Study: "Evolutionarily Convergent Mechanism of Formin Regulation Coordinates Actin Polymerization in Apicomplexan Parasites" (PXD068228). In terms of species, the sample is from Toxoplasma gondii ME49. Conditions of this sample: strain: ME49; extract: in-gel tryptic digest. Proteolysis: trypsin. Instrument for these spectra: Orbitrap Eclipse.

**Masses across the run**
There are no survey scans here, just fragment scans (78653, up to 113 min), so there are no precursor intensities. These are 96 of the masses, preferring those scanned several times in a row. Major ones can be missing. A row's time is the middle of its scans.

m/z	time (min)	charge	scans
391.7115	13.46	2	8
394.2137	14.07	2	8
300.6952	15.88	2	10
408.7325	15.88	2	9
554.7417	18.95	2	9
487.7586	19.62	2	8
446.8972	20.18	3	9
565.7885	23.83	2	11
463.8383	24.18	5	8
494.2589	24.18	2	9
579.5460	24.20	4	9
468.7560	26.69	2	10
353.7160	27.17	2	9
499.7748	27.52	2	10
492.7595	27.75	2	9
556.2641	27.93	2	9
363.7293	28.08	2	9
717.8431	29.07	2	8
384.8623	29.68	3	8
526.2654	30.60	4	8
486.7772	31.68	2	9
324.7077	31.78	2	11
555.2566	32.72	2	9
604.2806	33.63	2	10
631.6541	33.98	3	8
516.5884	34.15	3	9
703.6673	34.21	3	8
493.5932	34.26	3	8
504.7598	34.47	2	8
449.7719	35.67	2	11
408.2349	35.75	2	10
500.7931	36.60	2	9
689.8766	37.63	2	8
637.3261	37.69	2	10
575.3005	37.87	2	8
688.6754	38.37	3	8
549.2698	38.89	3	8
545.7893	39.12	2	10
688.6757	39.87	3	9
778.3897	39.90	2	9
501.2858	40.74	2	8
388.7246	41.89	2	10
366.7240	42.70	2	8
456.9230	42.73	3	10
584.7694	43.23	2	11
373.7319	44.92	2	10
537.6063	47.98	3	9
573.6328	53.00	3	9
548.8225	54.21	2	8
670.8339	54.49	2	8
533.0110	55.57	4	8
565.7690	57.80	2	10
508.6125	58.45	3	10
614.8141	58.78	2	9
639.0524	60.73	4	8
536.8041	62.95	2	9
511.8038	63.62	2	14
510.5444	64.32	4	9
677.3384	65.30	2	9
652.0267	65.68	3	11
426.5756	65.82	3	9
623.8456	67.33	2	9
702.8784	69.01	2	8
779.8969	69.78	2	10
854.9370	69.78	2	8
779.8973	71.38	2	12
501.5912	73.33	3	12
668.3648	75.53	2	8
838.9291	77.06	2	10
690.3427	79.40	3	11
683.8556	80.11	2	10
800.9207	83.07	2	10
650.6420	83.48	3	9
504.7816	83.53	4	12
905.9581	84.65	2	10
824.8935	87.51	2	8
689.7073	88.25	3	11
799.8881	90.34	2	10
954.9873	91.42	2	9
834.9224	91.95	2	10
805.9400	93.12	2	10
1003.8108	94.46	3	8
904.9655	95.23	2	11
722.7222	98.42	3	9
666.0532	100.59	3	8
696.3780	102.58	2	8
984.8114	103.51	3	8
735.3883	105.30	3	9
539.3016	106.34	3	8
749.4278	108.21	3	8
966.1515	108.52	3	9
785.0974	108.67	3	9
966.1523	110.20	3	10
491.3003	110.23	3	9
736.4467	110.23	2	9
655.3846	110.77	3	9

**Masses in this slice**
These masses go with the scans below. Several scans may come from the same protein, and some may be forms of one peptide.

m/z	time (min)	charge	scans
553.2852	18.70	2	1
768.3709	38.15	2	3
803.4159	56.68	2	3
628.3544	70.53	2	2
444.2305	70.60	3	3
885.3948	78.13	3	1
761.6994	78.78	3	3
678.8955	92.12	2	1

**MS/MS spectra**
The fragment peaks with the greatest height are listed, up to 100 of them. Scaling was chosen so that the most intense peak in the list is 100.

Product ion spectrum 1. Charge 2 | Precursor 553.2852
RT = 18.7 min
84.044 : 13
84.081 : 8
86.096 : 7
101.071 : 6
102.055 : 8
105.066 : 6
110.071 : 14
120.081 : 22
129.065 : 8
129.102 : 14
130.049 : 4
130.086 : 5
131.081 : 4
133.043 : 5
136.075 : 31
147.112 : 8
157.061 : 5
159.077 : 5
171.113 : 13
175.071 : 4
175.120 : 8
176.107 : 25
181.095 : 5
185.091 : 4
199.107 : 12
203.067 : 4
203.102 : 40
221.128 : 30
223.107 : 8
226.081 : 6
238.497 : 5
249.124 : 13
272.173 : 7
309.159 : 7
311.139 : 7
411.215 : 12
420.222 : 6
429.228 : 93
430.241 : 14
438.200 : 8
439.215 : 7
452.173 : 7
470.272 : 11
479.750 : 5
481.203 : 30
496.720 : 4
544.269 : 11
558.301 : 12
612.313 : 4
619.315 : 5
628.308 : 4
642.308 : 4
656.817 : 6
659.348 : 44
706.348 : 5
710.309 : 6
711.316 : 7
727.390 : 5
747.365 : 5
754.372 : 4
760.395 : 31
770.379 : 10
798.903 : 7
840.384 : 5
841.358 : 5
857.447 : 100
Candidate: FTPTTQSAPR (confident, 99%)
From: Protein phosphatase 2C domain-containing protein (TGME49_236260, S8ETD0)
Matched peaks:
mz,ion
175.120,y1 +R
272.173,y2 +P
430.241,y4 +SA
558.301,y5 +Q
659.348,y6 +T
760.395,y7 +T
857.447,y8 +P
429.228,y8++
479.750,y9++ +T
249.124,b2 +FT
420.222,y8-H2O++
221.128,a2
131.081,internal SA-CO
159.077,internal SA
171.113,internal TP-CO
185.091,internal TT-H2O
199.107,internal TP
203.102,internal TT
84.044,Imm-Q-NH3
101.071,Imm-Q
120.081,Imm-F

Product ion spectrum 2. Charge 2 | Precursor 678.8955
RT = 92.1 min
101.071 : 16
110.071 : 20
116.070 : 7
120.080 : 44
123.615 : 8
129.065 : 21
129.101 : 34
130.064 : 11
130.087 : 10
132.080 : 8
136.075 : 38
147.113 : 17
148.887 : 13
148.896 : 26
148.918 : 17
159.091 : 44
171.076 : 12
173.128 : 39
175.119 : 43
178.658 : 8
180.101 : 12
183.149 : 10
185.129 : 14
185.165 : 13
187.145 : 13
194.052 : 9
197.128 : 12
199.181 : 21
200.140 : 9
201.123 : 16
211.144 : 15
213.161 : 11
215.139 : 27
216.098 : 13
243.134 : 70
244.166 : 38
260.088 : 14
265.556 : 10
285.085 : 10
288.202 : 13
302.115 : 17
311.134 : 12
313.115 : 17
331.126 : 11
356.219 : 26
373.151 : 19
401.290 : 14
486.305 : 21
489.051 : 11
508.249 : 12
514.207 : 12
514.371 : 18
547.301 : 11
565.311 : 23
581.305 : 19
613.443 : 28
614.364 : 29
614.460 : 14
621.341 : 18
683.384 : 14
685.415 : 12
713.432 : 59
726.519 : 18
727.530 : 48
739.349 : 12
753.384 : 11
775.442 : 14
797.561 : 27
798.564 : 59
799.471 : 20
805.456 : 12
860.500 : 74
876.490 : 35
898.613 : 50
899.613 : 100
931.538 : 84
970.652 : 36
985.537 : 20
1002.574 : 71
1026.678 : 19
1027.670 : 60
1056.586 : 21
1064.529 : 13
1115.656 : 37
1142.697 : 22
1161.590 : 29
Candidate: GASDGATALVLLIR (probable, 90%)
From: Protein phosphatase 2C domain-containing protein (TGME49_236260, S8ETD0)
Matched peaks:
mz,ion
175.119,y1 +R
288.202,y2 +I
401.290,y3 +L
514.371,y4 +L
613.443,y5 +V
726.519,y6 +L
797.561,y7 +A
898.613,y8 +T
1026.678,y10 +GA
129.065,b2 +GA
216.098,b3 +S
331.126,b4 +D
313.115,b4-H2O
101.071,a2
Likely interfering peptide: LELAAFVQPLTR, charge 2, m/z 679.40; its peaks: b2 243.134, b3 356.219, y4 486.305, y5 614.364, y6 713.432, y7 860.500, y8 931.538, y9 1002.574, y10 1115.656

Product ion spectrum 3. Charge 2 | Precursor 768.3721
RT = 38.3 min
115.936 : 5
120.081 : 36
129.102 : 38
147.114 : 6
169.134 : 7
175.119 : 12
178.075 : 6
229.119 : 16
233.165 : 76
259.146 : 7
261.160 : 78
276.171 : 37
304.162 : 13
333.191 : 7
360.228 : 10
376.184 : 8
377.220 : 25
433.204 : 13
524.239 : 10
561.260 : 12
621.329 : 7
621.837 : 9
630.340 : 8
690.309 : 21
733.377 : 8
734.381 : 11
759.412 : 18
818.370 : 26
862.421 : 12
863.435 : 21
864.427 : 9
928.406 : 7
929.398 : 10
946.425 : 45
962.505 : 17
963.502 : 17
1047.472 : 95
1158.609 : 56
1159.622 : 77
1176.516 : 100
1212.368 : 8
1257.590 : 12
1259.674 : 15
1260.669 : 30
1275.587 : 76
Candidate: FLVETQQEQEER (confident, 99%)
From: Protein phosphatase 2C domain-containing protein (TGME49_236260, S8ETD0)
Matched peaks:
mz,ion
175.119,y1 +R
304.162,y2 +E
433.204,y3 +E
561.260,y4 +Q
690.309,y5 +E
818.370,y6 +Q
946.425,y7 +Q
1047.472,y8 +T
524.239,y8++
1176.516,y9 +E
1275.587,y10 +V
261.160,b2 +FL
360.228,b3 +V
928.406,y7-H2O
929.398,y7-NH3
233.165,a2
229.119,internal VE
120.081,Imm-F

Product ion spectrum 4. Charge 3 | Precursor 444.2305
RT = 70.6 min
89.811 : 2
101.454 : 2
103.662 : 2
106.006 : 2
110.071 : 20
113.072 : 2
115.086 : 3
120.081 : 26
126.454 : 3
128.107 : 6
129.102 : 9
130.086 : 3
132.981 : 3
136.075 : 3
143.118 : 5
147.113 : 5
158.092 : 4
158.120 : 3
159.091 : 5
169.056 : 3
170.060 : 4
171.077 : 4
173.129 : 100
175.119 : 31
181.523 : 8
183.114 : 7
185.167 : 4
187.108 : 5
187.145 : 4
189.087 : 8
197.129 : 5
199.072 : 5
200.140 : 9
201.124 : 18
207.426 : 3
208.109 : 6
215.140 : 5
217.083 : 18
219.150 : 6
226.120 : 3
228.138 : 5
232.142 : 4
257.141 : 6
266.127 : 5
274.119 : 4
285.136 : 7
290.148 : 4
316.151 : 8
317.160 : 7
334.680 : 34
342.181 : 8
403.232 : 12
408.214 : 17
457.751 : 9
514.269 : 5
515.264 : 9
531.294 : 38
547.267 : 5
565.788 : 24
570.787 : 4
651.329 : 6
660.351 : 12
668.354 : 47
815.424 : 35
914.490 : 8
Candidate: SLTDVFHQIDR (confident, 99%)
From: Protein phosphatase 2C domain-containing protein (TGME49_236260, S8ETD0)
Matched peaks:
mz,ion
175.119,y1 +R
290.148,y2 +D
403.232,y3 +I
531.294,y4 +Q
668.354,y5 +H
334.680,y5++
815.424,y6 +F
408.214,y6++
914.490,y7 +V
457.751,y7++
515.264,y8++ +D
565.788,y9++ +T
201.124,b2 +SL
158.092,y1-NH3
514.269,y4-NH3
257.141,y4-H2O++
651.329,y5-NH3
183.114,b2-H2O
173.129,a2
187.145,internal LT-CO
189.087,internal TD-CO
197.129,internal LT-H2O
199.072,internal TD-H2O
215.140,internal LT
217.083,internal TD
266.127,internal HQ
285.136,internal FH
316.151,internal TDV
110.071,Imm-H
120.081,Imm-F

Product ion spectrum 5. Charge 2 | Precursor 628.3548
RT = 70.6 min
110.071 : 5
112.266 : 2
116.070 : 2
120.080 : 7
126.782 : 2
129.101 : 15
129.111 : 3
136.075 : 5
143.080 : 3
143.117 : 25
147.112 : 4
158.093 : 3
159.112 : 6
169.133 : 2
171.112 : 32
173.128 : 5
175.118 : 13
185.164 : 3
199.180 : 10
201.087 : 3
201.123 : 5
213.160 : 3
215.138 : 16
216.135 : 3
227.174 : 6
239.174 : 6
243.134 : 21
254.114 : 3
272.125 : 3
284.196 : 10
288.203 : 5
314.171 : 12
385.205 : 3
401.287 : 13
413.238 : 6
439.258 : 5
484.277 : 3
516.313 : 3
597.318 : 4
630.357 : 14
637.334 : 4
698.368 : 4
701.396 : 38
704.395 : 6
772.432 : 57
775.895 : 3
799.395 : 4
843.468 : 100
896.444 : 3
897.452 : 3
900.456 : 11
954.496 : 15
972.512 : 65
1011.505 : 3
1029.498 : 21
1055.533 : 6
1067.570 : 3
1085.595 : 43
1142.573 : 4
Candidate: AVLEAAANDLIR (confident, 99%)
From: Protein phosphatase 2C domain-containing protein (TGME49_236260, S8ETD0)
Matched peaks:
mz,ion
175.118,y1 +R
288.203,y2 +I
401.287,y3 +L
516.313,y4 +D
630.357,y5 +N
701.396,y6 +A
772.432,y7 +A
843.468,y8 +A
972.512,y9 +E
1085.595,y10 +L
171.112,b2 +AV
284.196,b3 +L
413.238,b4 +E
484.277,b5 +A
158.093,y1-NH3
954.496,y9-H2O
143.117,a2
143.080,internal AA
185.164,internal VL-CO
199.180,internal LI-CO
201.087,internal EA
213.160,internal VL
215.138,internal LE-CO
227.174,internal LI
243.134,internal LE
254.114,internal EAA-H2O
272.125,internal EAA
314.171,internal LEA
385.205,internal LEAA

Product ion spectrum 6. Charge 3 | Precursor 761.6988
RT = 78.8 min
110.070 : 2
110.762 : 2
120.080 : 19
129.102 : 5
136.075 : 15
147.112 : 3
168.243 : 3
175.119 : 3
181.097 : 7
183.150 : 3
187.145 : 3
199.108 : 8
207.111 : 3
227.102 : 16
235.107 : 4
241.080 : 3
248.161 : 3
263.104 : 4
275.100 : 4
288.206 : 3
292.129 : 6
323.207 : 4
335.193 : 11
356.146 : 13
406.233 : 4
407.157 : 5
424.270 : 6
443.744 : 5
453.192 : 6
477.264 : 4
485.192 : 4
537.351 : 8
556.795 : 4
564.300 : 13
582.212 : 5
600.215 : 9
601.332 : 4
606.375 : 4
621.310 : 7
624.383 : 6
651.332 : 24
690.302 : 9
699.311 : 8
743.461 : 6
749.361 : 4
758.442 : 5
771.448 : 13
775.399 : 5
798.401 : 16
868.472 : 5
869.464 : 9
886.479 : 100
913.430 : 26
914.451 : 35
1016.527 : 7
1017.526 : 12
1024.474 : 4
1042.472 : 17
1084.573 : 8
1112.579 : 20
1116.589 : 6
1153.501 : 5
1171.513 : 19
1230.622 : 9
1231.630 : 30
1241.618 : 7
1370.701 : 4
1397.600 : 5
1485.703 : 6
Candidate: RPGLLSFDPEEEDFSSAASTK (confident, 99%)
From: Protein phosphatase 2C domain-containing protein (TGME49_236260, S8ETD0)
Matched peaks:
mz,ion
147.112,y1 +K
248.161,y2 +T
335.193,y3 +S
406.233,y4 +A
477.264,y5 +A
564.300,y6 +S
651.332,y7 +S
798.401,y8 +F
913.430,y9 +D
1042.472,y10 +E
1171.513,y11 +E
1397.600,y13 +PE
699.311,y13++
424.270,b4
537.351,b5 +L
624.383,b6 +S
771.448,b7 +F
886.479,b8 +D
443.744,b8++
1112.579,b10 +PE
556.795,b10++
1241.618,b11 +E
621.310,b11++
1485.703,b13 +ED
129.102,y1-H2O
1024.474,y10-H2O
1153.501,y11-H2O
690.302,y13-H2O++
606.375,b6-H2O
868.472,b8-H2O
869.464,b8-NH3
743.461,a7
199.108,internal PE-CO
227.102,internal PE
235.107,internal SF
263.104,internal FD
356.146,internal PEE
485.192,internal PEEE
600.215,internal PEEED
120.080,Imm-F
Likely interfering peptide: YQDVEEVEEIIR, charge 2, m/z 761.38; its peaks: y1 175.119, y2 288.206, b2 292.129, b3 407.157, y6 758.442, y8 1016.527, y10 1230.622

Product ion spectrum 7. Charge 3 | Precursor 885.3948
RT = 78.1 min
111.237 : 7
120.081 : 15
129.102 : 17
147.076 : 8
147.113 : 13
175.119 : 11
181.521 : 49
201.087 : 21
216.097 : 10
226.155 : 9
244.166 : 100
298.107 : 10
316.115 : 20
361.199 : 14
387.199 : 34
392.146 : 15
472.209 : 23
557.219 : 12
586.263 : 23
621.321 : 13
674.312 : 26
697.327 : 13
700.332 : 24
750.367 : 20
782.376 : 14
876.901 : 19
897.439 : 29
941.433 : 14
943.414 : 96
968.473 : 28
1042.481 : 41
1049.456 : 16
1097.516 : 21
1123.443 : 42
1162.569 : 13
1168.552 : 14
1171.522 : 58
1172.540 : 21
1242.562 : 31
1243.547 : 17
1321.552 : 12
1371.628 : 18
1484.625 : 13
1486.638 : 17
Candidate: RTEPSEQDVEAEDAEAFEDYVPK (confident, 99%)
From: Protein phosphatase 2C domain-containing protein (TGME49_236260, S8ETD0)
Matched peaks:
mz,ion
147.113,y1 +K
244.166,y2 +P
621.321,y5 +DYV
750.367,y6 +E
897.439,y7 +F
968.473,y8 +A
1097.516,y9 +E
1168.552,y10 +A
387.199,b3 +RTE
700.332,b6 +PSE
943.414,b8 +QD
472.209,b8++
1042.481,b9 +V
1171.522,b10 +E
586.263,b10++
1242.562,b11 +A
1486.638,b13 +ED
129.102,y1-H2O
226.155,y2-H2O
201.087,internal EA
316.115,internal AED
392.146,internal FED
557.219,internal PSEQD
120.081,Imm-F

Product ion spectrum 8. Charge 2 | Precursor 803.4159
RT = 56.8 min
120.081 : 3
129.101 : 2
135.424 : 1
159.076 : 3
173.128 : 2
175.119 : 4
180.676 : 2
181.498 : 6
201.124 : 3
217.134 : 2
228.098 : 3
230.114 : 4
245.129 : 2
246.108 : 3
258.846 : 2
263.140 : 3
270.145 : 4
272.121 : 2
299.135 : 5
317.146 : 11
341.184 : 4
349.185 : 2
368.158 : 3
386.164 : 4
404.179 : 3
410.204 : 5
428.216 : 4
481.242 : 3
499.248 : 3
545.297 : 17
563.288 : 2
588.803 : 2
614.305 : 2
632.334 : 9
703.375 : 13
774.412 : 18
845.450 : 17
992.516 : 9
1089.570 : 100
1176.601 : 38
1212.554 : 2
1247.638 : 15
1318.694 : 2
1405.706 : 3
Candidate: ISSAASPFAAASPVSSR (confident, 99%)
From: Protein phosphatase 2C domain-containing protein (TGME49_236260, S8ETD0)
Matched peaks:
mz,ion
175.119,y1 +R
349.185,y3 +SS
545.297,y5 +PV
632.334,y6 +S
703.375,y7 +A
774.412,y8 +A
845.450,y9 +A
992.516,y10 +F
1089.570,y11 +P
1176.601,y12 +S
588.803,y12++
1247.638,y13 +A
1318.694,y14 +A
1405.706,y15 +S
201.124,b2 +IS
614.305,b7
245.129,y2-NH3
270.145,b3-H2O
341.184,b4-H2O
499.248,b6-H2O
173.128,a2
159.076,internal SA
228.098,internal SSA-H2O
230.114,internal SAA
246.108,internal SSA
317.146,internal SSAA
120.081,Imm-F

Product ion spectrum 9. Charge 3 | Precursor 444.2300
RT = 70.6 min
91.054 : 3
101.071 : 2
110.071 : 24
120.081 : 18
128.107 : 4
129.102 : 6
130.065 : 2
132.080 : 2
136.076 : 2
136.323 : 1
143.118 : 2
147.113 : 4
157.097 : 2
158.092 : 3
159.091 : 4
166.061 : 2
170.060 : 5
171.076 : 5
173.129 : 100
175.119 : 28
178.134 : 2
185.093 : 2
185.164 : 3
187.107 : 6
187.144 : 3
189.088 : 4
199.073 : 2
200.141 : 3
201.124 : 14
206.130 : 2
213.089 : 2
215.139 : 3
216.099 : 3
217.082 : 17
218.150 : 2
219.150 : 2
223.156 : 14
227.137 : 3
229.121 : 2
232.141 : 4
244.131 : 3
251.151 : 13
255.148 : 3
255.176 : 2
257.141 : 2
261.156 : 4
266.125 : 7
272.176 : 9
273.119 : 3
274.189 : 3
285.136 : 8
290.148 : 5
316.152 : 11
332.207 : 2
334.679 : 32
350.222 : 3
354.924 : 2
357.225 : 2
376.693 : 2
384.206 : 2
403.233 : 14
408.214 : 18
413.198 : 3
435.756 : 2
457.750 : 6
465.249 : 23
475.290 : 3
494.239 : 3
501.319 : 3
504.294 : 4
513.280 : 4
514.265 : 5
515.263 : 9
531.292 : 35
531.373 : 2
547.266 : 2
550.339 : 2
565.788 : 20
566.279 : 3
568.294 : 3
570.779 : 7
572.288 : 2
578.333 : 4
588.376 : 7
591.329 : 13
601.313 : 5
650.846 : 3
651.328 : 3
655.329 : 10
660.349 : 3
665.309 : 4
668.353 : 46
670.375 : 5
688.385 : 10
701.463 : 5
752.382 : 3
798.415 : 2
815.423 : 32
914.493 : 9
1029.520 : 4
Same precursor as scan 4 and at about the same time. The peaks in common include scan 4's y5, y5++, y6, y6++, y7, y7++, y8++ and y9++.
Candidate: SLTDVFHQIDR (confident, 99%)
From: Protein phosphatase 2C domain-containing protein (TGME49_236260, S8ETD0)
Matched peaks:
mz,ion
175.119,y1 +R
290.148,y2 +D
403.233,y3 +I
531.292,y4 +Q
668.353,y5 +H
334.679,y5++
815.423,y6 +F
408.214,y6++
914.493,y7 +V
457.750,y7++
1029.520,y8 +D
515.263,y8++
565.788,y9++ +T
201.124,b2 +SL
158.092,y1-NH3
273.119,y2-NH3
513.280,y4-H2O
514.265,y4-NH3
257.141,y4-H2O++
651.328,y5-NH3
173.129,a2
187.144,internal LT-CO
189.088,internal TD-CO
199.073,internal TD-H2O
215.139,internal LT
217.082,internal TD
229.121,internal ID
266.125,internal HQ
285.136,internal FH
316.152,internal TDV
384.206,internal VFH
413.198,internal FHQ
494.239,internal HQID
101.071,Imm-Q
110.071,Imm-H
120.081,Imm-F

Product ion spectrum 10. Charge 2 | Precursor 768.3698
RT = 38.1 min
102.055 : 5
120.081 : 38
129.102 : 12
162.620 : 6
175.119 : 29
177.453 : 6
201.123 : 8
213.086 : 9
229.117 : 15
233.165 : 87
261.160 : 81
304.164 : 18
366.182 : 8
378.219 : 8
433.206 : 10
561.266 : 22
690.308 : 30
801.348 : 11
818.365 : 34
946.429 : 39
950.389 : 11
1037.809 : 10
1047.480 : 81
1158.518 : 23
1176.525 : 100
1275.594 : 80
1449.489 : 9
Same precursor as scan 3 and at about the same time. Shared peaks include scan 3's y3, y4, y5, y6, y7, y8, y9 and y10.
Candidate: FLVETQQEQEER (confident, 99%)
From: Protein phosphatase 2C domain-containing protein (TGME49_236260, S8ETD0)
Matched peaks:
mz,ion
175.119,y1 +R
304.164,y2 +E
433.206,y3 +E
561.266,y4 +Q
690.308,y5 +E
818.365,y6 +Q
946.429,y7 +Q
1047.480,y8 +T
1176.525,y9 +E
1275.594,y10 +V
261.160,b2 +FL
801.348,y6-NH3
1158.518,y9-H2O
233.165,a2
201.123,internal VE-CO
229.117,internal VE
102.055,Imm-E
120.081,Imm-F

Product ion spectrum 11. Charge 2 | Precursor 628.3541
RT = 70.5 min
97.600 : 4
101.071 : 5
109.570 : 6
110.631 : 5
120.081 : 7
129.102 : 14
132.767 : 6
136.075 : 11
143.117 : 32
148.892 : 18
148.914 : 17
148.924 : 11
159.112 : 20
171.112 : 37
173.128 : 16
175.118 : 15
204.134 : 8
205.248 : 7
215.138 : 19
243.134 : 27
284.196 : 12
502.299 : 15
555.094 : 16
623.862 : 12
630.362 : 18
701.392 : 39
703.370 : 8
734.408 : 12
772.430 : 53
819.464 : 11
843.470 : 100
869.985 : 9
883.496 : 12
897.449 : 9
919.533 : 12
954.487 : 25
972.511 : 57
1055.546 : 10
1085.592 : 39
The same precursor as scan 5 and at about the same time. Recurring here: that scan's b2, b3, y1, y6, y7, y8, y9 and y10.
Candidate: AVLEAAANDLIR (confident, 99%)
From: Protein phosphatase 2C domain-containing protein (TGME49_236260, S8ETD0)
Matched peaks:
mz,ion
175.118,y1 +R
701.392,y6
772.430,y7 +A
843.470,y8 +A
972.511,y9 +E
1085.592,y10 +L
171.112,b2 +AV
284.196,b3 +L
143.117,a2
215.138,internal LE-CO
243.134,internal LE

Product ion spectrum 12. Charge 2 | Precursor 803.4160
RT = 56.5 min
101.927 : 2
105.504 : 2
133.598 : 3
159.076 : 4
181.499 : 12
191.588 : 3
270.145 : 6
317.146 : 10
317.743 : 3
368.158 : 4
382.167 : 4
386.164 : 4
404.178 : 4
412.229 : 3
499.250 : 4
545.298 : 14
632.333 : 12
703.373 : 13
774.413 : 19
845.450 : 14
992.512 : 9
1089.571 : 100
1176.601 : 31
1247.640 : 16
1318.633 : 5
Same precursor as scan 8 and at about the same time. Recurring here: scan 8's y6, y7, y8, y9, y10, y11, y12 and y13.
Candidate: ISSAASPFAAASPVSSR (confident, 99%)
From: Protein phosphatase 2C domain-containing protein (TGME49_236260, S8ETD0)
Matched peaks:
mz,ion
545.298,y5
632.333,y6 +S
703.373,y7 +A
774.413,y8 +A
845.450,y9 +A
992.512,y10 +F
1089.571,y11 +P
1176.601,y12 +S
1247.640,y13 +A
270.145,b3-H2O
499.250,b6-H2O
159.076,internal SA
317.146,internal SSAA

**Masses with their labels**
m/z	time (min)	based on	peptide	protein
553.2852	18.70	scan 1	FTPTTQSAPR	Protein phosphatase 2C domain-containing protein (S8ETD0)
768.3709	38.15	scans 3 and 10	FLVETQQEQEER	Protein phosphatase 2C domain-containing protein (S8ETD0)
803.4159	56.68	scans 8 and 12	ISSAASPFAAASPVSSR	Protein phosphatase 2C domain-containing protein (S8ETD0)
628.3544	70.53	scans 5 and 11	AVLEAAANDLIR	Protein phosphatase 2C domain-containing protein (S8ETD0)
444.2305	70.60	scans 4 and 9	SLTDVFHQIDR	Protein phosphatase 2C domain-containing protein (S8ETD0)
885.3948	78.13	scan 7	RTEPSEQDVEAEDAEAFEDYVPK	Protein phosphatase 2C domain-containing protein (S8ETD0)
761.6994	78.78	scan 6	RPGLLSFDPEEEDFSSAASTK	Protein phosphatase 2C domain-containing protein (S8ETD0)
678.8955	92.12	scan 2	GASDGATALVLLIR	Protein phosphatase 2C domain-containing protein (S8ETD0)

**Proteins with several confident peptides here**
- Scans 1, 2, 3, 4, 5, 6, 7, 8, 9, 10, 11 and 12: 8 peptides of Protein phosphatase 2C domain-containing protein (TGME49_236260, S8ETD0). These scans cover residues 19-39, 42-68, 320-331, 534-544, 552-565 and 819-853 of its 880 residues.